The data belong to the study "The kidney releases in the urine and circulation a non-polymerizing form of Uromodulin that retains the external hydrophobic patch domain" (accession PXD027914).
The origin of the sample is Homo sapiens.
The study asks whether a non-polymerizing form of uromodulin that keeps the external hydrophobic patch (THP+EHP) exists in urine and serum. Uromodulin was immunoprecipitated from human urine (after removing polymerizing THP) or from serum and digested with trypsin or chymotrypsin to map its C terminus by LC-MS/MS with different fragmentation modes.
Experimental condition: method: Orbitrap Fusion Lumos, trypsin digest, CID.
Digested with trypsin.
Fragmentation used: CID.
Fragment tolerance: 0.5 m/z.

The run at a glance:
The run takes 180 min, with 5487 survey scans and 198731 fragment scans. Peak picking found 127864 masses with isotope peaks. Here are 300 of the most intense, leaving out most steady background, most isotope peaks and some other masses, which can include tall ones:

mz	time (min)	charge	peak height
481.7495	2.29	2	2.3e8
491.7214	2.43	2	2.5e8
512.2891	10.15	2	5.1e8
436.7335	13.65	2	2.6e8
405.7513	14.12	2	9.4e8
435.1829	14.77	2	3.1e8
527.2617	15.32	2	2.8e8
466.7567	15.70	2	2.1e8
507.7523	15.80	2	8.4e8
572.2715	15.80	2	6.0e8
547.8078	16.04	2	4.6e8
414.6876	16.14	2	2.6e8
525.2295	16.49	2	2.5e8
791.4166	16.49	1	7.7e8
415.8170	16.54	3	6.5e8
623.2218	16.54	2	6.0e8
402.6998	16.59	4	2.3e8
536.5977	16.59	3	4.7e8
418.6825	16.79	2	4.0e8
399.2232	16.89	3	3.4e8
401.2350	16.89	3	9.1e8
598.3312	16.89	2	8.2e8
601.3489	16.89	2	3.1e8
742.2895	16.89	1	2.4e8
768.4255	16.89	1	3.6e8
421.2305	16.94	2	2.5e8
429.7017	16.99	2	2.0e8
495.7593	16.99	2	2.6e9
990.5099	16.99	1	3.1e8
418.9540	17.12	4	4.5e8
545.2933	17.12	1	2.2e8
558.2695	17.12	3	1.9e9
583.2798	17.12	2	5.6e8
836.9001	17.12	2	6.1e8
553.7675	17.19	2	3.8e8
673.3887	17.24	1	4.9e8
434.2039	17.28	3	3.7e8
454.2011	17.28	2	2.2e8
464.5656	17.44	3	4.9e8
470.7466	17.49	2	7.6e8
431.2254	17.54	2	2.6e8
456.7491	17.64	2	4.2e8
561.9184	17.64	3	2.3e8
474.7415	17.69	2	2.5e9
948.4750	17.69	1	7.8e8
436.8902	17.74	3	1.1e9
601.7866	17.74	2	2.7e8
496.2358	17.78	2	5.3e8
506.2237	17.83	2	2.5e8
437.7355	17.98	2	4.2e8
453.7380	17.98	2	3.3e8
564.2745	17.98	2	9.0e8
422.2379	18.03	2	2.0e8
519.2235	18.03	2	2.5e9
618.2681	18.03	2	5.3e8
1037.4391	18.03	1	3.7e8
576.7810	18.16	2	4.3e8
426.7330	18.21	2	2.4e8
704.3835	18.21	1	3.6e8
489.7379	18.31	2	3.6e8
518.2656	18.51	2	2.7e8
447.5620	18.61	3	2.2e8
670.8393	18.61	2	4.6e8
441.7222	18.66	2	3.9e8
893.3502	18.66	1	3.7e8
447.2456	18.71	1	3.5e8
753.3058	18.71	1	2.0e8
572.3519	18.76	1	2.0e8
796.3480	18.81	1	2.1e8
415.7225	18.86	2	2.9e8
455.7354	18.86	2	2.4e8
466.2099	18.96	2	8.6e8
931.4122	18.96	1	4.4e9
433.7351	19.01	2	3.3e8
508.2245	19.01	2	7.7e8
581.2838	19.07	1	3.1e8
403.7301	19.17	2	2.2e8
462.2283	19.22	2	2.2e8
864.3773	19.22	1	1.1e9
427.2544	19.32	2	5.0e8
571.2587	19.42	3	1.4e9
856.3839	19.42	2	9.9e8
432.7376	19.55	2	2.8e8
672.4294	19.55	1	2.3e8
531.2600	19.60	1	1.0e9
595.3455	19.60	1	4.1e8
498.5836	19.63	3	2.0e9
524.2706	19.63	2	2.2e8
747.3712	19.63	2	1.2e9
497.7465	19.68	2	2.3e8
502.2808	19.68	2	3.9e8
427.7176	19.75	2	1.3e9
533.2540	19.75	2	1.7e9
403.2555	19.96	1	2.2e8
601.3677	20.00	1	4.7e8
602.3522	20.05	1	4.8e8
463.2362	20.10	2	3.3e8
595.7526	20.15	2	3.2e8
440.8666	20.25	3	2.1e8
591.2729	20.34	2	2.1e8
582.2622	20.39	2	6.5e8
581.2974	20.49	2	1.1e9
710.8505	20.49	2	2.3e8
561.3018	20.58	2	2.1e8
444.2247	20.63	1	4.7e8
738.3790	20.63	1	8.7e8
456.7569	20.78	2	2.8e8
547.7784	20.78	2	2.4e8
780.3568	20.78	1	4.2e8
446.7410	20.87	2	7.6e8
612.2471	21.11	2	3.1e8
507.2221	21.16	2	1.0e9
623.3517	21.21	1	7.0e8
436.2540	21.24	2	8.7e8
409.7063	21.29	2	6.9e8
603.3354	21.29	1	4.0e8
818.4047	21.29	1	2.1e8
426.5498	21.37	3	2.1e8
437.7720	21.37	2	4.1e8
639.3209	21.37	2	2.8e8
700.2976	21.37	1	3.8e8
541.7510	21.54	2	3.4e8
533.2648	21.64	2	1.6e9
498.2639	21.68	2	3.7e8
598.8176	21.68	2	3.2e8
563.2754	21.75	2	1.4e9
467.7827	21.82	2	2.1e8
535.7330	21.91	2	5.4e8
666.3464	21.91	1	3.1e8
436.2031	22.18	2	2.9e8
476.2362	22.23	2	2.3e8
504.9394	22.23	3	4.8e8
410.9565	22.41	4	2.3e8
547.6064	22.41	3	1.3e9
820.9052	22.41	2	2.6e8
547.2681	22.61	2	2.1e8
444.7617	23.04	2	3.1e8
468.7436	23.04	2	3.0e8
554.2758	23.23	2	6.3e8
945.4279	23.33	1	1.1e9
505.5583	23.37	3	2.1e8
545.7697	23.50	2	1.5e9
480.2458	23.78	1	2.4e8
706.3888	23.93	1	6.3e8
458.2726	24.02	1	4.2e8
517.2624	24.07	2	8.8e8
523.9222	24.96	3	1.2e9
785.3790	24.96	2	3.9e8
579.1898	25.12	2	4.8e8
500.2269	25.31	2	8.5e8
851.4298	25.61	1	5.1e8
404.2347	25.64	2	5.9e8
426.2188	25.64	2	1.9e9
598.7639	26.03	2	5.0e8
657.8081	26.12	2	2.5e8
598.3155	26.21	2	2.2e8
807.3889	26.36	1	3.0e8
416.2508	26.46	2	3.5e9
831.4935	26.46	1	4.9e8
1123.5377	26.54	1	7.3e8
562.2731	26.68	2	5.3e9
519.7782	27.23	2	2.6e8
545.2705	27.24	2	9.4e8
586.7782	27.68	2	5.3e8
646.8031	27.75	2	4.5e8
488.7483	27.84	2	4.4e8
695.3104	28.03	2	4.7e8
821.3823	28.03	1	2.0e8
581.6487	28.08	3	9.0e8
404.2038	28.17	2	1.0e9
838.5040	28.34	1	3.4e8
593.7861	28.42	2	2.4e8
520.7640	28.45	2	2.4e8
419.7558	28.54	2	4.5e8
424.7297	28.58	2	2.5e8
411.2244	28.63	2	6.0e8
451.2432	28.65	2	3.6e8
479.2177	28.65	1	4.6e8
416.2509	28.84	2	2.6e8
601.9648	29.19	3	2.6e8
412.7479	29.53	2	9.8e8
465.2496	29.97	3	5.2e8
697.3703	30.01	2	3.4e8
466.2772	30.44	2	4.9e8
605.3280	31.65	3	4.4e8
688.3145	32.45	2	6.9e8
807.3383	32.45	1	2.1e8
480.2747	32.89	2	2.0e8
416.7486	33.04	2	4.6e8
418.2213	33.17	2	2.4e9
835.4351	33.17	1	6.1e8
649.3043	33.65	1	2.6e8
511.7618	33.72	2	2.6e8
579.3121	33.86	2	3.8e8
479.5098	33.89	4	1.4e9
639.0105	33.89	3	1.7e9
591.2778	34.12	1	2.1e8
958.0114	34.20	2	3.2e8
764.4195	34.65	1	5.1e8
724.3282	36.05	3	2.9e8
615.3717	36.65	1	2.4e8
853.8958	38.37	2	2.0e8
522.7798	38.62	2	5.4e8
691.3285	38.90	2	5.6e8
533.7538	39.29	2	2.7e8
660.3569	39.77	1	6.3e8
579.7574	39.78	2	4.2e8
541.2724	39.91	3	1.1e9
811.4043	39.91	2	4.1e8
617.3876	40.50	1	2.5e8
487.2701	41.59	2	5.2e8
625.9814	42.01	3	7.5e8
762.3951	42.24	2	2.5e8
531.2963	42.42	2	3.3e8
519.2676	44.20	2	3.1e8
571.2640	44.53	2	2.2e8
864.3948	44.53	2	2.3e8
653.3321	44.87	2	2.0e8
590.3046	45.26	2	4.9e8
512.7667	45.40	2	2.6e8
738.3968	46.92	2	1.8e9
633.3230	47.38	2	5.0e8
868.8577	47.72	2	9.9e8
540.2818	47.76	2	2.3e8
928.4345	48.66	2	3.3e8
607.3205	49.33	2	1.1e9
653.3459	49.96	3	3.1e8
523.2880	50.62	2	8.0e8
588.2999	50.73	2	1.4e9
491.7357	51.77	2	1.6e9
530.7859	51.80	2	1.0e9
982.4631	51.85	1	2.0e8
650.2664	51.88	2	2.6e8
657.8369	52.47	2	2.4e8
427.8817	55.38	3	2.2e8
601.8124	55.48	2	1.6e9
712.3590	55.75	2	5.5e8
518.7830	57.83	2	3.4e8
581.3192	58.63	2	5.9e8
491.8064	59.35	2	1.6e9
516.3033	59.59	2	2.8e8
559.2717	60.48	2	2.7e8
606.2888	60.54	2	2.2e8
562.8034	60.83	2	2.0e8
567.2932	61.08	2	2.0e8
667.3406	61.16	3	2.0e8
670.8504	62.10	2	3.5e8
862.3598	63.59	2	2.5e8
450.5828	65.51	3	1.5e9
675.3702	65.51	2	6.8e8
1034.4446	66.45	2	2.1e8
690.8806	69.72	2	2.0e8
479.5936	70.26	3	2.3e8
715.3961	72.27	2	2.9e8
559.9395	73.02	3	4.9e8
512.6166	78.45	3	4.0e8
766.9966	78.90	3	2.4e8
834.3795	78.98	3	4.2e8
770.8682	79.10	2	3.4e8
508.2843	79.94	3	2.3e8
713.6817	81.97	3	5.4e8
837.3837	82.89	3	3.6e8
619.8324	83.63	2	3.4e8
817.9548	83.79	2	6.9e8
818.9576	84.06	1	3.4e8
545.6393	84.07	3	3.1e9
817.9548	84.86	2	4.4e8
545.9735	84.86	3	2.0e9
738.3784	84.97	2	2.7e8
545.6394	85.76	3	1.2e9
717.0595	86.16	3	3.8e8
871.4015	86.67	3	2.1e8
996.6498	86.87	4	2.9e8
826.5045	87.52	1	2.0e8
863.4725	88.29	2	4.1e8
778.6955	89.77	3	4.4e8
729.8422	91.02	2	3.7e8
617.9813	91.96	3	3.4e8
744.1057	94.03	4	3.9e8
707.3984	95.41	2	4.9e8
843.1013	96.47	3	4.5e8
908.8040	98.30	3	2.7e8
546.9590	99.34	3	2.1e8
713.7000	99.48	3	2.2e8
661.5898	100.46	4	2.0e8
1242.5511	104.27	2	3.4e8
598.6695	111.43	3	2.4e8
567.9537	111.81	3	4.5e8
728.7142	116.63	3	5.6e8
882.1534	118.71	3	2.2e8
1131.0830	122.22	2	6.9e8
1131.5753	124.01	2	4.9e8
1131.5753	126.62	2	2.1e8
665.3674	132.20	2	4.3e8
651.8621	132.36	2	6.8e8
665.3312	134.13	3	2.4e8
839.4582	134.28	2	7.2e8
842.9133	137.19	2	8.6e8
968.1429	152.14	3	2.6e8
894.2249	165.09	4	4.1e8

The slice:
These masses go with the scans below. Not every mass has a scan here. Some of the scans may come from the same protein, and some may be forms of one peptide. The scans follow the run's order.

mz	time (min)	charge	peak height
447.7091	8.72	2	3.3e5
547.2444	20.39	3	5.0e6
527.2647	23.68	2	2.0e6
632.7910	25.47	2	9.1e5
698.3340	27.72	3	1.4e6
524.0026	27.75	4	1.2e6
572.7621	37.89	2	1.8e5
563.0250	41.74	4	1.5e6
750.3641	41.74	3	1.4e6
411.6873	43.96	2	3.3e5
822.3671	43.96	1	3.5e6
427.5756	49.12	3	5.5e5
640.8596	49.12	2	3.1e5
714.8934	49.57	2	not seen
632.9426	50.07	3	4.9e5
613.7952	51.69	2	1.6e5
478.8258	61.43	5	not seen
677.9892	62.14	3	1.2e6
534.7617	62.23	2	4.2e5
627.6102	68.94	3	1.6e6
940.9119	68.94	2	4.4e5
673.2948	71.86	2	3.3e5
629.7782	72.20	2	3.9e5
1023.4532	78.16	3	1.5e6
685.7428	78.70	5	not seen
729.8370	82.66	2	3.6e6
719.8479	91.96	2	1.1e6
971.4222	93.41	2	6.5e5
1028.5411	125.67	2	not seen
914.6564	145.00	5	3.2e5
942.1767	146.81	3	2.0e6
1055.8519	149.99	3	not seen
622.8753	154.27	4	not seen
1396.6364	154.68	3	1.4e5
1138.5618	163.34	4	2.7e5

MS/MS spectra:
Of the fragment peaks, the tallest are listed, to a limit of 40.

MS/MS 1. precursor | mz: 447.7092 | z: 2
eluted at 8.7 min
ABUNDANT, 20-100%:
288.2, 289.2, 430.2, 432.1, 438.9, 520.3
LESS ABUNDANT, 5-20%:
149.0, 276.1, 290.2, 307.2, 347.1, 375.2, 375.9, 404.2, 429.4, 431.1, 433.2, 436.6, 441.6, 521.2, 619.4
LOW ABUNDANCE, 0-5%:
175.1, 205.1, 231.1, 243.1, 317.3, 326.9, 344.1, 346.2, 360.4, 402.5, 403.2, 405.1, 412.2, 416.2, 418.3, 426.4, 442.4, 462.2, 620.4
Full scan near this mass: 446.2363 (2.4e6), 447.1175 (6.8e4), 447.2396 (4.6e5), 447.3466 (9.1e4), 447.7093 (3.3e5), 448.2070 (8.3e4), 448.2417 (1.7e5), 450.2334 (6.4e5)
Match: SGMVSSGNR, probability 99%
Protein: Arylsulfatase F (ARSF, P54793)
Identified fragments:
mz,ion
175.1,y1+
276.1,b3+
289.2,y2+
346.2,y3+
347.1,a4+
375.2,b4+
375.9,y7++
404.2,y8++
416.2,y4-NH3+
438.9,parent-H2O++
462.2,b5+
520.3,y5+
619.4,y6+
620.4,y6+ isotope

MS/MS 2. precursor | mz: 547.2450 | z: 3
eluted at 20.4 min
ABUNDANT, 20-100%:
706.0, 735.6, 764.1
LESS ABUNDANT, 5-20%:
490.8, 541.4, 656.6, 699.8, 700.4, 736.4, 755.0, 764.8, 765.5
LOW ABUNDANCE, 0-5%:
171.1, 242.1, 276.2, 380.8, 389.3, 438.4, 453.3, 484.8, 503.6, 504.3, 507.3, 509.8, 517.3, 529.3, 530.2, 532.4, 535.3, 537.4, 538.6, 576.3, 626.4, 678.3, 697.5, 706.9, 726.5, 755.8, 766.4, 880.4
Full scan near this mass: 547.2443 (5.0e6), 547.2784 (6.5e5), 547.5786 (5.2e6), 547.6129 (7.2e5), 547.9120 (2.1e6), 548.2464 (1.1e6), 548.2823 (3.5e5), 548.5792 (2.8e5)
Match: IGASC[+57.0215]RDDSEC[+57.0215]ITR, probability 99%
Protein: Liver-expressed antimicrobial peptide 2 (LEAP2, Q969E1)
Identified fragments:
mz,ion
171.1,b2+
389.3,y3+
438.4,b8++
532.4,y4-NH3+
537.4,b10-H2O++
541.4,parent-H2O+++
626.4,b11++
656.6,y10++
678.3,y5+
699.8,y11++
735.6,y12++
764.1,y13++
765.5,y6+
766.4,y6+ isotope
880.4,y7+

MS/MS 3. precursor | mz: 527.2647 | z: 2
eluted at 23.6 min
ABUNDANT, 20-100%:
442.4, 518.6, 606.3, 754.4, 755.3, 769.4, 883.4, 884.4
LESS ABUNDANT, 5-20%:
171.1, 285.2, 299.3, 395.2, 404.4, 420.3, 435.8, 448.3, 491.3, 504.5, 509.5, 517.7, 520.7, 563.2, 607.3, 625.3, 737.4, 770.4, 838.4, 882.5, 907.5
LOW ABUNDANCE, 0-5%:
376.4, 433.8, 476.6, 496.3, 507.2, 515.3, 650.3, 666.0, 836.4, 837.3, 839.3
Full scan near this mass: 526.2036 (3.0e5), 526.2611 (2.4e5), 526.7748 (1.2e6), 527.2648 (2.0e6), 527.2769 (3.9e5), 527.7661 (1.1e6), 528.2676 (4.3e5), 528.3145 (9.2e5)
Match: GINYN[+0.9840]SSVAK, probability 99%
Protein: Coagulation factor XI (F11, P03951)
Identified fragments:
mz,ion
171.1,b2+
285.2,b3+
299.3,y3-H2O+
404.4,y4+
420.3,a4+
442.4,y8++
448.3,b4+
491.3,y5+
518.6,parent-H2O++
563.2,b5+
606.3,y6+
607.3,y6+ isotope
650.3,b6+
737.4,b7+
769.4,y7+
770.4,y7+ isotope
836.4,b8+
883.4,y8+
884.4,y8+ isotope
907.5,b9+

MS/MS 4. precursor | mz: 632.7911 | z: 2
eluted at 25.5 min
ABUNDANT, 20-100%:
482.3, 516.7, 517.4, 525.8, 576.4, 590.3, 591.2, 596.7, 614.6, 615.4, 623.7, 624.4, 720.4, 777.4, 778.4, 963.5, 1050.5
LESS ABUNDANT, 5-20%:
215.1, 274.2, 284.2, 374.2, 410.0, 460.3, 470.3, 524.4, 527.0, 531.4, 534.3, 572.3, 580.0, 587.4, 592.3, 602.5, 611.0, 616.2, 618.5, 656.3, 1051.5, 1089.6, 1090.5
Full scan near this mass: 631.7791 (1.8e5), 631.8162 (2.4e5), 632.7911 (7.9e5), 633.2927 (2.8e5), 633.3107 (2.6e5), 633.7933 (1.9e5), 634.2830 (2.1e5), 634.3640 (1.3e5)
Match: ITSWGEGC[+57.0215]AQR, probability 99%
Protein: Coagulation factor XI (F11, P03951)
Identified fragments:
mz,ion
215.1,b2+
274.2,a3+
284.2,b3-H2O+
374.2,y3+
460.3,a4+
470.3,b4-H2O+
482.3,y8++
525.8,y9++
534.3,y4+
576.4,y10++
591.2,y5+
592.3,y5+ isotope
623.7,parent-H2O++
656.3,b6-H2O+
720.4,y6+
777.4,y7+
778.4,y7+ isotope
963.5,y8+
1050.5,y9+
1051.5,y9+ isotope
1090.5,b10+

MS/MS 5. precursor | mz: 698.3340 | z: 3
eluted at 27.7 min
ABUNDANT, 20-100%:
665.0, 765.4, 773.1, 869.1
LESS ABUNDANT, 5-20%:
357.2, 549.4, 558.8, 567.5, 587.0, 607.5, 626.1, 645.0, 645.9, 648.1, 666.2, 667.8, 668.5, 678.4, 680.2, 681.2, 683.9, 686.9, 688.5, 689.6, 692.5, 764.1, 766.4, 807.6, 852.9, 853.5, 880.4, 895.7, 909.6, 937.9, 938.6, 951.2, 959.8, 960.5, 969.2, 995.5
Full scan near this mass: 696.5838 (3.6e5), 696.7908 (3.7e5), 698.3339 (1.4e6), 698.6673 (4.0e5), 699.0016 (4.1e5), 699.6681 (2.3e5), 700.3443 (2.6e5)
Relative to scan 2, this peptide measures about 453.27 Da heavier. The peaks in common include that scan's y5+, y6+ and y7+. Shifted by that mass, divided by the ion's charge: scan 2's b8++ to 665.0 (b12++ here), b11++ to 852.9 (b15++ here).
Match: SLRPIGASC[+57.0215]RDDSEC[+57.0215]ITR, probability 99%
Protein: Liver-expressed antimicrobial peptide 2 (LEAP2, Q969E1)
Identified fragments:
mz,ion
357.2,b3+
549.4,y4+ or b5-H2O+
607.5,b11++
665.0,b12++
678.4,y5+
692.5,parent-H2O+++
764.1,y13++ or b14-H2O++
765.4,y6+
766.4,y6+ isotope
773.1,b14++
852.9,b15++
869.1,y15++
880.4,y7+
909.6,b16++
937.9,y16-H2O++
951.2,b17-H2O++
959.8,b17++
995.5,y8+

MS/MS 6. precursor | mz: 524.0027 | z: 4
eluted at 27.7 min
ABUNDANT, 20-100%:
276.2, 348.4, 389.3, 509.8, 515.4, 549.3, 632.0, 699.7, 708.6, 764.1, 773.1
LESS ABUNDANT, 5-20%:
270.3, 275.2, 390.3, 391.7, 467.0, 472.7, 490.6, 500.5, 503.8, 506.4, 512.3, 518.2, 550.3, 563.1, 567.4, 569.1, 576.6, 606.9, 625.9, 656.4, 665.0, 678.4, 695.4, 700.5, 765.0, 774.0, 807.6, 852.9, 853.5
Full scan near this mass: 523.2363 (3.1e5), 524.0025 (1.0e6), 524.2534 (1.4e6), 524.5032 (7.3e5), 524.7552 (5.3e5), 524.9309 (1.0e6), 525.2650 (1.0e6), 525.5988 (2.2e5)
Same neutral mass as scan 5, in a different charge state and at about the same time. The peaks in common include that scan's b12++, b14++ and b15++.
Match: SLRPIGASC[+57.0215]RDDSEC[+57.0215]ITR, probability 99%
Protein: Liver-expressed antimicrobial peptide 2 (LEAP2, Q969E1)
Identified fragments:
mz,ion
275.2,y4++ or b5-H2O++
276.2,y2+
348.4,b7++
389.3,y3+
390.3,y3+ isotope
391.7,b8++
490.6,y12+++
509.8,y13+++
549.3,y4+
550.3,y4+ isotope
567.4,b5+
569.1,b15+++
576.6,y9++
632.0,y16+++
665.0,b12++
695.4,b7+
699.7,y11++
708.6,b13++
764.1,y13++ or b14-H2O++
773.1,b14++
852.9,b15++

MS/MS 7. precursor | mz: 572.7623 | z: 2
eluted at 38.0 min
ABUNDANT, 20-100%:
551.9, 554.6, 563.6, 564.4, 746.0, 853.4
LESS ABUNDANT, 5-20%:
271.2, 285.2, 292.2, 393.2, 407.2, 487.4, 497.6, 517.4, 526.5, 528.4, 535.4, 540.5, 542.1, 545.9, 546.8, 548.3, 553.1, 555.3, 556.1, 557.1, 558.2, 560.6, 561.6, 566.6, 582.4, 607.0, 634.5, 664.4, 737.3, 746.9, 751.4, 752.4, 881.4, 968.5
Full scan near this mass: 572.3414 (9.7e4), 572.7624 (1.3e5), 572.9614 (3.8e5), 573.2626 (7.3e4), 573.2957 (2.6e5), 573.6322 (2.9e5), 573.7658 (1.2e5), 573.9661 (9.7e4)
Match: YKTPDFESTG, probability 99%
Protein: Glycine amidinotransferase, mitochondrial (GATM, P50440)
Identified fragments:
mz,ion
292.2,b2+
393.2,y4+ or b3+
535.4,b9++
563.6,parent-H2O++
752.4,y7+ or b6+
853.4,y8+
881.4,b7+
968.5,b8+

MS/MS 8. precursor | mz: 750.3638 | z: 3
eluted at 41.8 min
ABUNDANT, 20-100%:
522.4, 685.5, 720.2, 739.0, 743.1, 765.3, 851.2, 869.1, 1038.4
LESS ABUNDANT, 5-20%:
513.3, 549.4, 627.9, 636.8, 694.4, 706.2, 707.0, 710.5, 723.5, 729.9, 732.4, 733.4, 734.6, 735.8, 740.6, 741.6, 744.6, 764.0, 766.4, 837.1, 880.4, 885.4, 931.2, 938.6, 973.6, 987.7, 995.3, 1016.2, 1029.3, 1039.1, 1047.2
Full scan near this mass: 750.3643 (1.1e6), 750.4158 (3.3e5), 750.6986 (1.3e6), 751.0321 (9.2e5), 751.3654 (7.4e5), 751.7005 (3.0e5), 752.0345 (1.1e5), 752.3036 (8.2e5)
Against scan 6, the neutral mass is about 156.09 Da heavier. Shared peaks include that scan's y4+. Shifted by that mass, divided by the ion's charge: that scan's b5+ to 723.5 (b7+ here), b12++ to 743.1 (b14++ here), b14++ to 851.2 (b16++ here), b15++ to 931.2 (b17++ here).
Match: GVSLRPIGASC[+57.0215]RDDSEC[+57.0215]ITR, probability 99%
Protein: Liver-expressed antimicrobial peptide 2 (LEAP2, Q969E1)
Identified fragments:
mz,ion
513.3,b5+
549.4,y4+
627.9,b12++
685.5,b13++
723.5,b7+
735.8,y12++
743.1,b14++
744.6,parent-H2O+++
764.0,y13++
765.3,y6+
766.4,y6+ isotope
851.2,b16++
869.1,y15++
880.4,y7+
931.2,b17++
938.6,b10+
987.7,b18++
995.3,y8+
1047.2,y18++

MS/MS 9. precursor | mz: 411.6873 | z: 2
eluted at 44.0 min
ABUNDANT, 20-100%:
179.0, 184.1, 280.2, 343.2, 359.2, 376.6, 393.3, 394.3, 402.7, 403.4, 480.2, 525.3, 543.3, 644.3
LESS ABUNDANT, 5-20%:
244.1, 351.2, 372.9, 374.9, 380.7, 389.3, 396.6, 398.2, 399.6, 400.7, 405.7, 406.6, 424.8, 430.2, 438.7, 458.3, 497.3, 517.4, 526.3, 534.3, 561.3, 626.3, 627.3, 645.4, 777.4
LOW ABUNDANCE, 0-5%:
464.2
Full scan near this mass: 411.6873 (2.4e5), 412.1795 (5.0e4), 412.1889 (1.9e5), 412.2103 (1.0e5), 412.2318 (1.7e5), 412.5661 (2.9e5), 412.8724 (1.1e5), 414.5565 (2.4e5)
Match: ADGVTVTC[+57.0215], probability 98%
Protein: Nectin-2 (NECTIN2, Q92692)
Identified fragments:
mz,ion
179.0,y1+
244.1,b3+
280.2,y2+
343.2,b4+
402.7,parent-H2O++
480.2,y4+
525.3,b6-H2O+
526.3,b6-H2O+ isotope
543.3,b6+
561.3,y5-H2O+
626.3,b7-H2O+
644.3,b7+
645.4,b7+ isotope

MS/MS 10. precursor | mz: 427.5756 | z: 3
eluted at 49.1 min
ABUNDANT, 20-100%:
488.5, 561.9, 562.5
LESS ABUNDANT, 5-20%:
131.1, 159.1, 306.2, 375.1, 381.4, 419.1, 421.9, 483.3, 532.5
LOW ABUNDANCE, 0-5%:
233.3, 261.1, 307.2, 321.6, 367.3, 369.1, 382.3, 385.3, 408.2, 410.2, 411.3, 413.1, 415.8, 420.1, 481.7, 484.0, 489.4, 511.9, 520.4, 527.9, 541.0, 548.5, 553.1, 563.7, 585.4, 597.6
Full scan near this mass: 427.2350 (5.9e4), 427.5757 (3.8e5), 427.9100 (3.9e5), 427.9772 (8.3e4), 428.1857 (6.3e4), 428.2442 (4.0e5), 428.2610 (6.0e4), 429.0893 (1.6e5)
Match: SAFLTGRYPIR, probability 99%
Protein: Arylsulfatase F (ARSF, P54793)
Identified fragments:
mz,ion
131.1,a2+
159.1,b2+
306.2,b3+
375.1,y9+++
381.4,y6++
385.3,y3+
421.9,parent-H2O+++
488.5,y8++ or b9-H2O++
561.9,y9++
597.6,y10++

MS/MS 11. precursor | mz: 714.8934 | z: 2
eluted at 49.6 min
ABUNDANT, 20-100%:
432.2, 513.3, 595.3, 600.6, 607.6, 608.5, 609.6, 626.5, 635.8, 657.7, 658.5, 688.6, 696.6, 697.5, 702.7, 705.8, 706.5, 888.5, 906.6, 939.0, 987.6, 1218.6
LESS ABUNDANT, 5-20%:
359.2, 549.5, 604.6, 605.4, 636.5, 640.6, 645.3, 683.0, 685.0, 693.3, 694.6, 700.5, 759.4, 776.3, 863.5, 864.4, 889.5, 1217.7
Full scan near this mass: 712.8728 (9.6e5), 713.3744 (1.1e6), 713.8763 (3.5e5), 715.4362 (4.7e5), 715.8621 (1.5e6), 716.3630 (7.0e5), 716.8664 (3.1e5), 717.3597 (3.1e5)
Match: LVTQVENGGVLGSR, probability 99%
Protein: Pyruvate kinase PKLR (PKLR, P30613)
Identified fragments:
mz,ion
432.2,y4+
513.3,a5+ or y5-H2O+
549.5,y11-H2O++
645.3,y7+
658.5,y13++
705.8,parent-H2O++
759.4,y8+
888.5,y9+
889.5,y9+ isotope
987.6,y10+

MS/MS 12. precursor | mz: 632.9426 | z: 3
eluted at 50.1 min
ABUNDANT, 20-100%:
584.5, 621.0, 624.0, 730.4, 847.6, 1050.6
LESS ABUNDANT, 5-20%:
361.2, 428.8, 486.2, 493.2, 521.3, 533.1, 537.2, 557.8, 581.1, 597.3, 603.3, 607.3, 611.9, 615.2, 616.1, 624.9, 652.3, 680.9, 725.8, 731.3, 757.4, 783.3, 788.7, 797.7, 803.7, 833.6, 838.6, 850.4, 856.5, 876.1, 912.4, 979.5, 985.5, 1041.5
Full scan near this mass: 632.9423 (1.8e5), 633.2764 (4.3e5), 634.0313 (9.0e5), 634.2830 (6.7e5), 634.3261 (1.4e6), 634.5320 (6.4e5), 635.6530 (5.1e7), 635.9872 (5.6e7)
Match: HGLYGDNVEEMDSM[+15.9949]VGK, probability 98%
Protein: Arylsulfatase F (ARSF, P54793)
Identified fragments:
mz,ion
428.8,b8++
493.2,b9++
521.3,y9++
537.2,y5+
557.8,b10++
652.3,y6+
680.9,b12++
757.4,b7+
783.3,y7+
797.7,b14++
847.6,b15++
856.5,b8+
876.1,b16++
912.4,y8+
985.5,b9+
1041.5,y9+

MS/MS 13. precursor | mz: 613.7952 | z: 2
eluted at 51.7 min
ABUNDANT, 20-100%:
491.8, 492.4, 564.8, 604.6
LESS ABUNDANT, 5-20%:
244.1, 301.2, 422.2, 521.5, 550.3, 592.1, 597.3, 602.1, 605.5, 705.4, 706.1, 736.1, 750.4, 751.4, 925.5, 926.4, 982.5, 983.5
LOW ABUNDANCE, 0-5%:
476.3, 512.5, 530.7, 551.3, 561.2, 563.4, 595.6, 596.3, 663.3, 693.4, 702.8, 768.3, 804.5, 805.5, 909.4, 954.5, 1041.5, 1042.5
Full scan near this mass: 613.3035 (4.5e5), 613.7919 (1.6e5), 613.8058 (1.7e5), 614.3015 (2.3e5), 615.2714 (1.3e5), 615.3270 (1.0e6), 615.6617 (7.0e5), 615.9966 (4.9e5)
Match: ALSGFSLQ[+0.9840]SC[+57.0215]R, probability 40% or ALSGFSLQSC[+57.0215]R selected as M+1, probability 35% or something else, probability 25%
Protein: Coagulation factor XI (F11, P03951), if the peptide is right
Identified fragments (first sequence):
mz,ion
244.1,a3+
301.2,a4+
422.2,y3+
476.3,b5+
521.5,y9++
563.4,b6+
604.6,parent-H2O++
805.5,b8+

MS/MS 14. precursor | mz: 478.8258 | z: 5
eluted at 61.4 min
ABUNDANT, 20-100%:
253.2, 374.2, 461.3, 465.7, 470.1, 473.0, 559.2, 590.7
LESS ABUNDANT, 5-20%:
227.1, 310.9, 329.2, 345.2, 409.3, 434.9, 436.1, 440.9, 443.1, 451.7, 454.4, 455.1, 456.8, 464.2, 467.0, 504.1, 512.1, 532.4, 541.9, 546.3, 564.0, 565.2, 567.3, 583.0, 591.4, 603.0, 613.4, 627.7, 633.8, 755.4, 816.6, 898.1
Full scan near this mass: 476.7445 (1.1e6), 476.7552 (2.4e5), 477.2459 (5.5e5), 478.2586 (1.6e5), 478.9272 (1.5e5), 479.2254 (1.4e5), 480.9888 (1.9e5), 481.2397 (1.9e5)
Match: HSEHEFLFHYC[+57.0215]GSYLHAVR selected as M+1, probability 99%
Protein: Arylsulfatase F (ARSF, P54793)
Identified fragments:
mz,ion
310.9,b5++
345.2,y3+
440.9,b7++
451.7,y8++
455.1,y11+++
464.2,y4-H2O+
504.1,y12+++
541.9,y13+++
583.0,b9++
590.7,y14+++
613.4,y10++
633.8,y15+++
755.4,y12++
816.6,b13++
898.1,b14++

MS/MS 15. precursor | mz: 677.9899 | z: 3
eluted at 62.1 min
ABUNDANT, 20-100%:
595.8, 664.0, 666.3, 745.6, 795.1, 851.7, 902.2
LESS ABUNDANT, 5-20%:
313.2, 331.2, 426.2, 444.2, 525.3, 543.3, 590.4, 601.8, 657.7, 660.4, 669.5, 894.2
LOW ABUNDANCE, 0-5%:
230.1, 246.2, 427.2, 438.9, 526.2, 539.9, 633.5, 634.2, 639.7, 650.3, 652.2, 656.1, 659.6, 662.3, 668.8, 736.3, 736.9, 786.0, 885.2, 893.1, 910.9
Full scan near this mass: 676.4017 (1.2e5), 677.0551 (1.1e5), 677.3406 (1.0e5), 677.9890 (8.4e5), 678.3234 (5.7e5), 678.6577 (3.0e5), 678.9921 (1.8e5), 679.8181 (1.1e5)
Match: N[+0.9840]NTLVYFTSDHGGHLEAR, probability 55% or NN[+0.9840]TLVYFTSDHGGHLEAR, probability 45%
Protein: Arylsulfatase F (ARSF, P54793)
Identified fragments (first sequence):
mz,ion
230.1,b2+
246.2,y2+
331.2,b3+
426.2,b4-H2O+
444.2,b4+
525.3,b5-H2O+
539.9,y10++
543.3,b5+
664.0,y12++
745.6,y13++
795.1,y14++
851.7,y15++
902.2,y16++

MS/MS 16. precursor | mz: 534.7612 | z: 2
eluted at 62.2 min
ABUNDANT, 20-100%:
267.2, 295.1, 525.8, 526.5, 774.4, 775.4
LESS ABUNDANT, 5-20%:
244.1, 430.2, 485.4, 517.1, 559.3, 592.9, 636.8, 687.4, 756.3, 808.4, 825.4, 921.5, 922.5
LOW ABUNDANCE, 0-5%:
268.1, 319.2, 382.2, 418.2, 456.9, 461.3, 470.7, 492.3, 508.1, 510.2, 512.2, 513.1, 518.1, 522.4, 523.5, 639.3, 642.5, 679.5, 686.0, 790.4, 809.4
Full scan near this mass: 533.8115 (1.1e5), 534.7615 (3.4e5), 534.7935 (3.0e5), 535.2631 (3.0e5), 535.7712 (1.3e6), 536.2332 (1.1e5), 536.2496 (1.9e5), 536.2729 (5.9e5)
Match: FFSQEWPK, probability 99%
Protein: Coagulation factor XI (F11, P03951)
Identified fragments:
mz,ion
244.1,y2+
267.2,a2+
295.1,b2+
382.2,b3+
430.2,y3+
461.3,y7++
492.3,b4-H2O+
510.2,b4+
525.8,parent-H2O++
526.5,parent-NH3++
559.3,y4+
639.3,b5+
687.4,y5+
756.3,y6-H2O+
774.4,y6+
775.4,y6+ isotope
808.4,b6-NH3+
825.4,b6+
921.5,y7+
922.5,b7+

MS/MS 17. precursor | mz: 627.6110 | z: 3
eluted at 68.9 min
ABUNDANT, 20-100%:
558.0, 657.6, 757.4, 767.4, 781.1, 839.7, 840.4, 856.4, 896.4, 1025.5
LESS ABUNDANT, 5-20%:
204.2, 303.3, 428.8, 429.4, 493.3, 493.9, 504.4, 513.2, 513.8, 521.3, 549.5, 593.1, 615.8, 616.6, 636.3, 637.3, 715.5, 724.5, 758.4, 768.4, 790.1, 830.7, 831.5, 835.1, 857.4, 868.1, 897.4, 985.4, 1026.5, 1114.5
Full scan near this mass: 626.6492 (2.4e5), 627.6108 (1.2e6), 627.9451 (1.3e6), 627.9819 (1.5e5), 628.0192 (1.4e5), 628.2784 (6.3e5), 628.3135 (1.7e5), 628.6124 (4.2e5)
Against scan 12, the neutral mass is about 15.99 Da lighter. Recurring here: scan 12's b7+, b8+, b8++, b9+, b9++ and b10++. Shifted by that mass, divided by the ion's charge: that scan's b14++ to 790.1, b15++ to 839.7, b16++ to 868.1, y5+ to 521.3, y6+ to 636.3.
Match: HGLYGDNVEEMDSMVGK, probability 99%
Protein: Arylsulfatase F (ARSF, P54793)
Identified fragments:
mz,ion
204.2,y2+
303.3,y3+
428.8,b8++
493.3,b9++
513.2,y9++
521.3,y5+
558.0,b10++
636.3,y6+
637.3,y6+ isotope
715.5,b13-H2O++
724.5,b13++
757.4,b7+
758.4,b7+ isotope
767.4,y7+
768.4,y7+ isotope
781.1,b14-H2O++
790.1,b14++
835.1,y15-H2O++
839.7,b15++
856.4,b8+
857.4,b8+ isotope
868.1,b16++
896.4,y8+
897.4,y8+ isotope
985.4,b9+
1025.5,y9+
1026.5,y9+ isotope
1114.5,b10+

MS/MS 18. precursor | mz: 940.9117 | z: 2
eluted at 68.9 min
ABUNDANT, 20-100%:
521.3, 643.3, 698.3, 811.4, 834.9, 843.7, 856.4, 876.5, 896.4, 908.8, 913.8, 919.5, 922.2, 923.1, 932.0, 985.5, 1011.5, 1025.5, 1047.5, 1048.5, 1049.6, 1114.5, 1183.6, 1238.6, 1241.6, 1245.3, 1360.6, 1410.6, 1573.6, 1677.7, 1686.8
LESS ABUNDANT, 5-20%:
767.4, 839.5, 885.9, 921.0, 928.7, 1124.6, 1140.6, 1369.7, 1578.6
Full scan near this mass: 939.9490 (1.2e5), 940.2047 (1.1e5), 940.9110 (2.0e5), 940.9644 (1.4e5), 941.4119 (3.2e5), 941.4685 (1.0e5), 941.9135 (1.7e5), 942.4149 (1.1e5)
The same neutral mass as scan 17, at another charge and at about the same time. The peaks in common include that scan's b8+, b9+, b10+, y5+, y7+, y8+ and y9+.
Match: HGLYGDNVEEMDSMVGK, probability 99%
Protein: Arylsulfatase F (ARSF, P54793)
Identified fragments:
mz,ion
521.3,y5+
643.3,b6+
767.4,y7+
839.5,b15++ or b8-NH3+
856.4,b8+
896.4,y8+
932.0,parent-H2O++
985.5,b9+
1025.5,y9+
1114.5,b10+
1124.6,y10+
1238.6,y11+
1360.6,b12+
1410.6,y13+
1573.6,y14+
1578.6,b14+
1677.7,b15+
1686.8,y15+

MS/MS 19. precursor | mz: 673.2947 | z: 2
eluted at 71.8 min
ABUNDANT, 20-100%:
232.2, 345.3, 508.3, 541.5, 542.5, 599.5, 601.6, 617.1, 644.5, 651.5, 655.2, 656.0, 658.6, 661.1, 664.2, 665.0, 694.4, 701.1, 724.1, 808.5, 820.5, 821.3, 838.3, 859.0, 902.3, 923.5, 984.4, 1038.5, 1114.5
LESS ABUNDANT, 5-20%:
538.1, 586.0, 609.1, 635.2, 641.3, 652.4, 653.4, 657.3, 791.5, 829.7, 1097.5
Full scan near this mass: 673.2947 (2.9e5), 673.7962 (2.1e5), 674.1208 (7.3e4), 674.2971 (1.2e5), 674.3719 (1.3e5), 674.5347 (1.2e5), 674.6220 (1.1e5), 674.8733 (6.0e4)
Match: SGYDDNWYLGR, probability 99%
Protein: Nectin-2 (NECTIN2, Q92692)
Identified fragments:
mz,ion
232.2,y2+
345.3,y3+
508.3,y4+
538.1,b5+
601.6,y9++
635.2,b6-NH3+
664.2,parent-H2O++
694.4,y5+
791.5,y6-NH3+
808.5,y6+
821.3,b7-NH3+
838.3,b7+
923.5,y7+
984.4,b8-NH3+
1038.5,y8+
1097.5,b9-NH3+
1114.5,b9+

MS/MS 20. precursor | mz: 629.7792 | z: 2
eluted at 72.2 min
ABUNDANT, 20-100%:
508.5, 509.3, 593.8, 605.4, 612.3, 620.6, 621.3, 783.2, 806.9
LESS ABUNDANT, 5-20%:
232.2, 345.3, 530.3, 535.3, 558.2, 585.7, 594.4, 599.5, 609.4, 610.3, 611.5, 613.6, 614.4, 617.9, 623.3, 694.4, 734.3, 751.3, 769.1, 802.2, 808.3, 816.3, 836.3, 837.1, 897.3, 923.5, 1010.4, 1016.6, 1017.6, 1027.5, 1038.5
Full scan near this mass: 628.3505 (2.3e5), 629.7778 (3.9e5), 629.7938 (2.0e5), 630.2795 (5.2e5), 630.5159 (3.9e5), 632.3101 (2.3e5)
Compared with scan 19, this peptide measures about 87.03 Da lighter. The peaks in common include that scan's y2+, y3+, y4+, y5+, y7+ and y8+. Shifted by that mass: that scan's b7+ to 751.3 (b6+ here), b9+ to 1027.5 (b8+ here).
Match: GYDDNWYLGR, probability 99%
Protein: Nectin-2 (NECTIN2, Q92692)
Identified fragments:
mz,ion
232.2,y2+
345.3,y3+
508.5,y4+
620.6,parent-H2O++
694.4,y5+
734.3,b6-NH3+
751.3,b6+
897.3,b7-NH3+
923.5,y7+
1010.4,b8-NH3+
1027.5,b8+
1038.5,y8+

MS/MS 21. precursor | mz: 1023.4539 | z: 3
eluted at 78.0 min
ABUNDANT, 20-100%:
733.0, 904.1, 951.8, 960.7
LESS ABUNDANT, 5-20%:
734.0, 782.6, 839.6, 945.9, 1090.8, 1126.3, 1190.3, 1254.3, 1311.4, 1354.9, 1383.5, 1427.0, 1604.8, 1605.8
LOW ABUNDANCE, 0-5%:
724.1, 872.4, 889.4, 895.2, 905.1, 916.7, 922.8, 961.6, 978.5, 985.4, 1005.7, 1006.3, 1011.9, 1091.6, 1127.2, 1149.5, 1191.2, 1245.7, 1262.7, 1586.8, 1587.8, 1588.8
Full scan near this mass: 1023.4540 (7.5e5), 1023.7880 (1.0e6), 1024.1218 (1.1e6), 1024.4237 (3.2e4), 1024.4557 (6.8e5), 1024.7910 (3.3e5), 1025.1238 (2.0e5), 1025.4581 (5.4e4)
Match: NTSGSN[+0.9840]QQAFLLENVPC[+57.0215]NN[+0.9840]ASC[+57.0215]EEARR, probability 25% or NTSGSN[+0.9840]QQAFLLENVPC[+57.0215]N[+0.9840]NASC[+57.0215]EEARR, probability 15% or NTSGSNQQ[+0.9840]AFLLENVPC[+57.0215]NN[+0.9840]ASC[+57.0215]EEARR, probability 15% or NTSGSNQ[+0.9840]QAFLLENVPC[+57.0215]NN[+0.9840]ASC[+57.0215]EEARR, probability 10% or something else, probability 35%
Protein: T-cell immunomodulatory protein (ITFG1, Q8TB96), if the peptide is right
Identified fragments (first sequence):
mz,ion
733.0,y12++
782.6,y13++
839.6,y14++
872.4,b9-NH3+
904.1,y15++
945.9,y25-H2O+++
960.7,y16++
978.5,y8+
1090.8,y18++
1126.3,y19++
1149.5,b11+
1190.3,y20++
1254.3,y21++
1262.7,b12+
1311.4,y22++
1383.5,y24++
1586.8,b15-H2O+
1587.8,b15-NH3+
1588.8,b15-NH3+ isotope
1604.8,b15+
1605.8,b15+ isotope

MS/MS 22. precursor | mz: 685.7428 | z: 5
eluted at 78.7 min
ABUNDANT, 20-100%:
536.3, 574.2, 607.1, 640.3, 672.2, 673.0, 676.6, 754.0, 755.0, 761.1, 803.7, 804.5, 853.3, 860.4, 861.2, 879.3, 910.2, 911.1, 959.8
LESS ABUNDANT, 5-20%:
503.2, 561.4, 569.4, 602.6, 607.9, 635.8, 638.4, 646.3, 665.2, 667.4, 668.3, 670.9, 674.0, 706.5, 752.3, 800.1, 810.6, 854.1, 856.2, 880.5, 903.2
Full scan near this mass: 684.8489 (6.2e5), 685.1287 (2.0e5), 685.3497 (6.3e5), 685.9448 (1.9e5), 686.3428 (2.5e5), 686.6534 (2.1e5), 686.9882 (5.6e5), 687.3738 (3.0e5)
Match: SVHWYQQ[+0.9840]KPGQAPVLVVYDDSDRPSGIPER, probability 25% or SVHWYQQKPGQ[+0.9840]APVLVVYDDSDRPSGIPER, probability 25% or SVHWYQ[+0.9840]QKPGQAPVLVVYDDSDRPSGIPER, probability 25% or something else, probability 25%
Protein: Immunoglobulin lambda variable 3-21 (IGLV3-21, P80748), if the peptide is right
Identified fragments (first sequence):
mz,ion
607.1,b16+++ or b10++
640.3,b17+++
861.2,b15++
910.2,b16++
959.8,b17++

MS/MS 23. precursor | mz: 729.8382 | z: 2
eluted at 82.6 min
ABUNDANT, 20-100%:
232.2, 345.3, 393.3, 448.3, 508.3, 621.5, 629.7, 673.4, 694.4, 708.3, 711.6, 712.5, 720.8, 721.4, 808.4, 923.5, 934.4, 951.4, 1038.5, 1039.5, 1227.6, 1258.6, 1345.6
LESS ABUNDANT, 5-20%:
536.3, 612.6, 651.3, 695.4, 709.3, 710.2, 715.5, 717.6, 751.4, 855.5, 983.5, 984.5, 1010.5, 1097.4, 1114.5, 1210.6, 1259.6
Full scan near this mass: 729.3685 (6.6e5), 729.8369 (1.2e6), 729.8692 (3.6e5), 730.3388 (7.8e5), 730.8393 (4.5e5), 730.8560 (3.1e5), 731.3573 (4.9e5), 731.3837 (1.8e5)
Against scan 19, this peptide measures about 113.09 Da heavier. Recurring here: that scan's y2+, y3+, y4+, y5+, y6+, y7+ and y8+. Moved by the same mass: scan 19's b5+ to 651.3 (b6+ here), b7+ to 951.4 (b8+ here), b9+ to 1227.6 (b10+ here).
Match: ISGYDDNWYLGR, probability 99%
Protein: Nectin-2 (NECTIN2, Q92692)
Identified fragments:
mz,ion
232.2,y2+
345.3,y3+
393.3,a4+
508.3,y4+
536.3,b5+
629.7,y10++
651.3,b6+
673.4,y11++
694.4,y5+
695.4,y5+ isotope
720.8,parent-H2O++
808.4,y6+
923.5,y7+
934.4,b8-NH3+
951.4,b8+
1038.5,y8+
1039.5,y8+ isotope
1097.4,b9-NH3+
1114.5,b9+
1210.6,b10-NH3+
1227.6,b10+
1258.6,y10+
1259.6,y10+ isotope
1345.6,y11+

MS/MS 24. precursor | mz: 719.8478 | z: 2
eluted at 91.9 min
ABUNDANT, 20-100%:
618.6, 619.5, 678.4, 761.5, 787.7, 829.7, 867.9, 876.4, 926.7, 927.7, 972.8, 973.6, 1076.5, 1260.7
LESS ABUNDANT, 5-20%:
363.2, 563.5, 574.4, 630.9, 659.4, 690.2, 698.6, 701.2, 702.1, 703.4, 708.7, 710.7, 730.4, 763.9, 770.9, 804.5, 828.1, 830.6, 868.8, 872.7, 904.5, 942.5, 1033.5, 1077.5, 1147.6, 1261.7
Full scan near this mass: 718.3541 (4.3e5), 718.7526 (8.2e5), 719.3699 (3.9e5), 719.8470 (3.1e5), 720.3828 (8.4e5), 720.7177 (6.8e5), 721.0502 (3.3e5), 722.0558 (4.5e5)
Match: VTFSQDPTTVALC[+57.0215], probability 99%
Protein: Nectin-2 (NECTIN2, Q92692)
Identified fragments:
mz,ion
363.2,y3+
563.5,y5+ or b5+
678.4,b6+
761.5,y7+
876.4,y8+ or b8+
1076.5,b10+
1077.5,b10+ isotope
1147.6,b11+
1260.7,b12+
1261.7,b12+ isotope

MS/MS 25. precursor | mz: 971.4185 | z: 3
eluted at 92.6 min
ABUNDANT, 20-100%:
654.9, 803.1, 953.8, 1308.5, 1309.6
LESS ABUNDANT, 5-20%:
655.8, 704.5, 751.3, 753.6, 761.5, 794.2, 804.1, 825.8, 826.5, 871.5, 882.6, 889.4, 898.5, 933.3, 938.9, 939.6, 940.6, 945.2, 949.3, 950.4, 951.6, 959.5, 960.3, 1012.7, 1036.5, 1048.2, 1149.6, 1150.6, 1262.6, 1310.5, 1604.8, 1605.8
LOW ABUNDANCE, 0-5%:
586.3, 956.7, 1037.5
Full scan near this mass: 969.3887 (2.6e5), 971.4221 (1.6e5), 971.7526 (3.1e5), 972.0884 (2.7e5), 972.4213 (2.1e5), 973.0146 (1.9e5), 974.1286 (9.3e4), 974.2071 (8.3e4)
Match: N[+0.9840]TSGSNQQAFLLENVPC[+57.0215]NN[+0.9840]ASC[+57.0215]EEAR, probability 25% or N[+0.9840]TSGSNQQAFLLENVPC[+57.0215]N[+0.9840]NASC[+57.0215]EEAR, probability 15% or NTSGSN[+0.9840]QQAFLLENVPC[+57.0215]NN[+0.9840]ASC[+57.0215]EEAR, probability 15% or NTSGSN[+0.9840]QQAFLLENVPC[+57.0215]N[+0.9840]NASC[+57.0215]EEAR, probability 10% or something else, probability 35%
Protein: T-cell immunomodulatory protein (ITFG1, Q8TB96), if the peptide is right
Identified fragments (first sequence):
mz,ion
654.9,y11++
704.5,y12++
751.3,y6+
753.6,b14++
761.5,y13++
794.2,b15-H2O++
803.1,b15++
825.8,y14++
871.5,b9-H2O+
882.6,y15++
889.4,b9+
938.9,y16++
1012.7,y17++
1036.5,b10+
1037.5,b10+ isotope
1048.2,y18++
1149.6,b11+
1150.6,b11+ isotope
1262.6,b12+
1308.5,y11+
1309.6,y11+ isotope
1604.8,b15+
1605.8,b15+ isotope

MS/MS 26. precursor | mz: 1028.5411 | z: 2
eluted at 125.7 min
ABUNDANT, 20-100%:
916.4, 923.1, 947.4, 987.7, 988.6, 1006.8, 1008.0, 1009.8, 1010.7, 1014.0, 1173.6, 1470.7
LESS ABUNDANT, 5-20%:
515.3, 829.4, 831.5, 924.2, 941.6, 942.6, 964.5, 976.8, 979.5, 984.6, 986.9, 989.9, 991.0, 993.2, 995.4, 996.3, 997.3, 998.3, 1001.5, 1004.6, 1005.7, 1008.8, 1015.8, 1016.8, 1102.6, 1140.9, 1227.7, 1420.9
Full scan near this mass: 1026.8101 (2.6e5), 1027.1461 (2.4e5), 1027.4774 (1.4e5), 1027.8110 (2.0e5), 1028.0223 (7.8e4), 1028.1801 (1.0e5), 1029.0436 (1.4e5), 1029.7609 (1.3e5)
Match: LMDILPTVASVSGGSLPQDR, probability 90%
Protein: Arylsulfatase F (ARSF, P54793)
Identified fragments:
mz,ion
515.3,y4+
829.4,y8+
916.4,y9+
1102.6,y11+
1173.6,y12+
1227.7,b12+
1470.7,y15+

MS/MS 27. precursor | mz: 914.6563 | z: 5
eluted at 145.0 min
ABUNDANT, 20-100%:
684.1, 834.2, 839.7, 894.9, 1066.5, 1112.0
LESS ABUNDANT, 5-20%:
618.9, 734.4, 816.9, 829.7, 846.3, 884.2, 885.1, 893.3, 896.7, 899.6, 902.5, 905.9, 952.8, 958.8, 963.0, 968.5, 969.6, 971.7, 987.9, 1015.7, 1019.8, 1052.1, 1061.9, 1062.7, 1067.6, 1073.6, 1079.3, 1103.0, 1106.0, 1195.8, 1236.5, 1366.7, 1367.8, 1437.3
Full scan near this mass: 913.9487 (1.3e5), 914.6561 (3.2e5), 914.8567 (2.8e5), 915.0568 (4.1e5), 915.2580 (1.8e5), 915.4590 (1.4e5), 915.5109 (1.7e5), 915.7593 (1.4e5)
Match: C[+57.0215]FGEQVTYHNPPLLFDLSRDPSESTPLTPATEPLHDFVIK selected as M+1, probability 90%
Protein: Arylsulfatase F (ARSF, P54793)
Identified fragments:
mz,ion
618.9,b10++
684.1,y12++
734.4,y13++
829.7,b21+++
839.7,y15++
884.2,y24+++
902.5,b15++
968.5,y8+
969.6,y8+ isotope
971.7,y26+++
1112.0,y30+++
1195.8,b20++
1236.5,b10+
1366.7,y12+
1367.8,y12+ isotope

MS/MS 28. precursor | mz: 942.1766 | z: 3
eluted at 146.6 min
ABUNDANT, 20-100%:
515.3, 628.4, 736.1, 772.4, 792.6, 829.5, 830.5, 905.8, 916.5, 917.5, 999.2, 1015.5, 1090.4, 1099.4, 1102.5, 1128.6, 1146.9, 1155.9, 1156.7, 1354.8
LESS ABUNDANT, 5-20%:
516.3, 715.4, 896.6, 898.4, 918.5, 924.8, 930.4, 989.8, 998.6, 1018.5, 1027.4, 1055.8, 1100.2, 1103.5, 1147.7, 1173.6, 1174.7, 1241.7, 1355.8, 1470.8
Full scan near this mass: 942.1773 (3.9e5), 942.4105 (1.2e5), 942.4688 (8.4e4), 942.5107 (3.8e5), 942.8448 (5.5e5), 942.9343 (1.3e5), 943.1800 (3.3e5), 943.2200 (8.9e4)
Relative to scan 26, this peptide measures about 768.44 Da heavier. The peaks in common include that scan's y4+, y8+, y9+, y11+, y12+ and y15+.
Match: LIKEPTSLMDILPTVASVSGGSLPQDR, probability 99%
Protein: Arylsulfatase F (ARSF, P54793)
Identified fragments:
mz,ion
515.3,y4+
516.3,y4+ isotope
628.4,y5+
715.4,y6+
736.1,y15++
772.4,y7+
792.6,y16++
829.5,y8+
830.5,y8+ isotope
896.6,b17-H2O++
905.8,b17++
916.5,y9+
917.5,y9+ isotope
989.8,b19-H2O++
998.6,b19++ or y10-NH3+
1015.5,y10+
1027.4,b20++
1055.8,b21++
1090.4,b22-H2O++
1099.4,b22++
1102.5,y11+
1103.5,y11+ isotope
1128.6,b10+
1146.9,b23-H2O++
1155.9,b23++
1173.6,y12+
1174.7,y12+ isotope
1241.7,b11+
1354.8,b12+
1355.8,b12+ isotope
1470.8,y15+

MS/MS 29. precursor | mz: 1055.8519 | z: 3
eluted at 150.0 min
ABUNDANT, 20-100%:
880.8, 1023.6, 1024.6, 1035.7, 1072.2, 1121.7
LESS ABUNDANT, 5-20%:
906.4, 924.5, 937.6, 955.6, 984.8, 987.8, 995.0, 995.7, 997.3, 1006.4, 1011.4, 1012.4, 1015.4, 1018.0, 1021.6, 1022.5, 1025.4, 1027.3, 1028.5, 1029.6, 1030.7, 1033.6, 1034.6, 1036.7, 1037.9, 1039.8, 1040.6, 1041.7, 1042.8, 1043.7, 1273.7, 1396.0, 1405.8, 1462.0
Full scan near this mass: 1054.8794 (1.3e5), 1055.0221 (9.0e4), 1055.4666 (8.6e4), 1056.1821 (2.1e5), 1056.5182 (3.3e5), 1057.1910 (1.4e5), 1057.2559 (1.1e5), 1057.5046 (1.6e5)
Match: N[+0.9840]HSALITSVVPGDYDGDSQM[+15.9949]DVLLTYLPK, probability 35% or N[+0.9840]HSALITSVVP[+15.9949]GDYDGDSQMDVLLTYLPK, probability 10% or something else, probability 55%
Protein: T-cell immunomodulatory protein (ITFG1, Q8TB96), if the peptide is right
Identified fragments (first sequence):
mz,ion
906.4,b9-H2O+ or b18-H2O++
924.5,b9+
937.6,y16++
995.0,y17++
1023.6,b10+ or y18++
1072.2,y19++
1121.7,y20++
1462.0,b27++

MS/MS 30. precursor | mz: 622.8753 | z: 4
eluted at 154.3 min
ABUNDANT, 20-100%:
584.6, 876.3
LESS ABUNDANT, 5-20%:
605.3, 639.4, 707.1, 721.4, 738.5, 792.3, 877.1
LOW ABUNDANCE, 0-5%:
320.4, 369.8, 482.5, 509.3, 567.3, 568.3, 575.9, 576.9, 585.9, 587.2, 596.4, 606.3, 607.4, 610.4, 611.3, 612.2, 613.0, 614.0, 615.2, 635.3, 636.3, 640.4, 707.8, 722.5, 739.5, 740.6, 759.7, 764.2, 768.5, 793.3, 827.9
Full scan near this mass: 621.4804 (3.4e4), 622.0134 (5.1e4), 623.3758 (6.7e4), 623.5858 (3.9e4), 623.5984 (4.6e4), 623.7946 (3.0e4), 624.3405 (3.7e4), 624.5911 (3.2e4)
Match: VIQNLAVPAGLPLN[+0.9840]ETTLAALLKK, probability 70% or something else, probability 30%
Protein: Arylsulfatase F (ARSF, P54793), if the peptide is right
Identified fragments:
mz,ion
584.6,y17+++
639.4,b6+
640.4,b6+ isotope
707.1,y13++
721.4,b7-NH3+
722.5,b7-NH3+ isotope
738.5,b7+
759.7,y22+++
792.3,y15++
827.9,y16++
876.3,y17++

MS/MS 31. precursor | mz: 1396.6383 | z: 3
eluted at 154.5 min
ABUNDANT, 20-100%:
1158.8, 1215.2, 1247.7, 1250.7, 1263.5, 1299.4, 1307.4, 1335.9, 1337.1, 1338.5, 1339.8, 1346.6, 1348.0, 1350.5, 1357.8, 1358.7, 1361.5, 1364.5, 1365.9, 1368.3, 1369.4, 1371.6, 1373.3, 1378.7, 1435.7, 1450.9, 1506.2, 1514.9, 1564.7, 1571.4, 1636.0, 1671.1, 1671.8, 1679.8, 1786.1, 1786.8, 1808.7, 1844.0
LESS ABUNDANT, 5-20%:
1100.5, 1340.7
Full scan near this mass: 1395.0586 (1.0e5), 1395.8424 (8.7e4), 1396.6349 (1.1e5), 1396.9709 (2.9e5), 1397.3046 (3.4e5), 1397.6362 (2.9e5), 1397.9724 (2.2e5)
Match: QSTGQDTEAELQDATLALHGLTVEDEGN[+0.9840]YTC[+57.0215]EFATFPK, probability 95%
Protein: Nectin-2 (NECTIN2, Q92692)
Identified fragments:
mz,ion
1100.5,y9+
1158.8,y20++
1215.2,y21++
1250.7,y22++
1263.5,y10+
1307.4,y23++
1357.8,y24++
1361.5,y11-NH3+
1368.3,b26-H2O++
1378.7,y11+
1435.7,y12+
1450.9,y26++
1514.9,y27++
1564.7,y13+
1571.4,y28++
1636.0,y29++
1671.8,y30++ or b16-NH3+
1679.8,y14+
1786.8,y32++
1808.7,y15+
1844.0,y33++

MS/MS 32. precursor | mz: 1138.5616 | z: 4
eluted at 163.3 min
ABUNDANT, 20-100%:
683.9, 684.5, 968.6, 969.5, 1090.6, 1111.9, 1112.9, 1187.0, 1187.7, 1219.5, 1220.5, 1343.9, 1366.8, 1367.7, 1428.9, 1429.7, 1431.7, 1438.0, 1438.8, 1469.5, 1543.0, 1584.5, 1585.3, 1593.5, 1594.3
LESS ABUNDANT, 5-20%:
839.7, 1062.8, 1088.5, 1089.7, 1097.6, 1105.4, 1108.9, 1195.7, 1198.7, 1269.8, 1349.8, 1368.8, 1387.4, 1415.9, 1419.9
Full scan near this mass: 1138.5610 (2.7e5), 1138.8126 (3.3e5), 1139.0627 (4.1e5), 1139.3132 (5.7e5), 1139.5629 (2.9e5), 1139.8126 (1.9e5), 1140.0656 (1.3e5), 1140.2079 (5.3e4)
Match: C[+39.9949]FGEQVTYHNPPLLFDLSRDPSESTPLTPATEPLHDFVIK, probability 30% or something else, probability 70%
Protein: Arylsulfatase F (ARSF, P54793), if the peptide is right
Identified fragments:
mz,ion
683.9,y12++
839.7,y15++
968.6,y8+
969.5,y8+ isotope
1062.8,b28+++
1097.6,y9+
1105.4,b9+
1111.9,y30+++
1187.0,b20++
1195.7,y32+++ or b32+++
1198.7,y10+
1219.5,b10+
1220.5,b10+ isotope
1269.8,y11+
1343.9,b23++
1366.8,y12+
1367.7,y12+ isotope
1387.4,b24++
1428.9,b25-H2O++
1431.7,b38+++
1438.0,b25++
1543.0,b27++
1584.5,b28-H2O++
1593.5,b28++

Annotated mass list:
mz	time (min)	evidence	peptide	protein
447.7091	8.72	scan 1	SGMVSSGNR	ARSF
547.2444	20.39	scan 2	IGASC[+57.0215]RDDSEC[+57.0215]ITR	LEAP2
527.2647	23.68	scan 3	GINYN[+0.9840]SSVAK	F11
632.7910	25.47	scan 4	ITSWGEGC[+57.0215]AQR	F11
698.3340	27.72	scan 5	SLRPIGASC[+57.0215]RDDSEC[+57.0215]ITR	LEAP2
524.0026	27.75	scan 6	SLRPIGASC[+57.0215]RDDSEC[+57.0215]ITR	LEAP2
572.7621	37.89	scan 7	YKTPDFESTG	GATM
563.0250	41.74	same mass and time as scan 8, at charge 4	GVSLRPIGASC[+57.0215]RDDSEC[+57.0215]ITR	LEAP2
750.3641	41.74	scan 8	GVSLRPIGASC[+57.0215]RDDSEC[+57.0215]ITR	LEAP2
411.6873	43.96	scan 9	ADGVTVTC[+57.0215]	NECTIN2
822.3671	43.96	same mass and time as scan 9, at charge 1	ADGVTVTC[+57.0215]	NECTIN2
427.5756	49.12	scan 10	SAFLTGRYPIR	ARSF
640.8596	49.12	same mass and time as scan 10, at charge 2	SAFLTGRYPIR	ARSF
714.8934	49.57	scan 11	LVTQVENGGVLGSR	PKLR
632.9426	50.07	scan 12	HGLYGDNVEEMDSM[+15.9949]VGK	ARSF
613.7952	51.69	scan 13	ALSGFSLQ[+0.9840]SC[+57.0215]R (only a guess)	F11, if the peptide is right
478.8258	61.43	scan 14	HSEHEFLFHYC[+57.0215]GSYLHAVR selected as M+1	ARSF
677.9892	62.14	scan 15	N[+0.9840]NTLVYFTSDHGGHLEAR (site uncertain)	ARSF
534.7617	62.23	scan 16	FFSQEWPK	F11
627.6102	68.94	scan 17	HGLYGDNVEEMDSMVGK	ARSF
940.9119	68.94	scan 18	HGLYGDNVEEMDSMVGK	ARSF
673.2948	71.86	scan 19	SGYDDNWYLGR	NECTIN2
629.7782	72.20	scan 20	GYDDNWYLGR	NECTIN2
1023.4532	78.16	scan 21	NTSGSN[+0.9840]QQAFLLENVPC[+57.0215]NN[+0.9840]ASC[+57.0215]EEARR (only a guess)	ITFG1, if the peptide is right
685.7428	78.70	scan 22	SVHWYQQ[+0.9840]KPGQAPVLVVYDDSDRPSGIPER (only a guess)	IGLV3-21, if the peptide is right
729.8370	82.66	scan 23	ISGYDDNWYLGR	NECTIN2
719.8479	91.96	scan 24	VTFSQDPTTVALC[+57.0215]	NECTIN2
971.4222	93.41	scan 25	N[+0.9840]TSGSNQQAFLLENVPC[+57.0215]NN[+0.9840]ASC[+57.0215]EEAR (only a guess)	ITFG1, if the peptide is right
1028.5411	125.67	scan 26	LMDILPTVASVSGGSLPQDR	ARSF
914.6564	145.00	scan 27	C[+57.0215]FGEQVTYHNPPLLFDLSRDPSESTPLTPATEPLHDFVIK selected as M+1	ARSF
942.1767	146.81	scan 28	LIKEPTSLMDILPTVASVSGGSLPQDR	ARSF
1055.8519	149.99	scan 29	N[+0.9840]HSALITSVVPGDYDGDSQM[+15.9949]DVLLTYLPK (only a guess)	ITFG1, if the peptide is right
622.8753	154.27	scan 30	VIQNLAVPAGLPLN[+0.9840]ETTLAALLKK (uncertain)	ARSF, if the peptide is right
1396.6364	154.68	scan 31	QSTGQDTEAELQDATLALHGLTVEDEGN[+0.9840]YTC[+57.0215]EFATFPK	NECTIN2
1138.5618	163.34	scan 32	C[+39.9949]FGEQVTYHNPPLLFDLSRDPSESTPLTPATEPLHDFVIK (only a guess)	ARSF, if the peptide is right

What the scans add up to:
- Scans 1, 10, 12, 14, 15, 17, 18, 26, 27 and 28: 8 peptides of Arylsulfatase F (ARSF, P54793). These scans cover residues 83-102, 308-324, 336-353, 396-422, 439-457 and 493-532 of its 590 residues. Scans 30 and 32 may belong here too.
- Scans 2, 5, 6 and 8: 3 peptides of Liver-expressed antimicrobial peptide 2 (LEAP2, Q969E1). These scans cover residues 44-63 of its 77 residues.
- Scans 3, 4 and 16: 3 peptides of Coagulation factor XI (F11, P03951). These scans cover residues 122-131, 241-248 and 592-602 of its 625 residues. Scan 13 may belong here too.
- Scans 9, 19, 20, 23, 24 and 31: 6 peptides of Nectin-2 (NECTIN2, Q92692). These scans cover residues 110-147, 171-183, 231-238 and 265-276 of its 538 residues.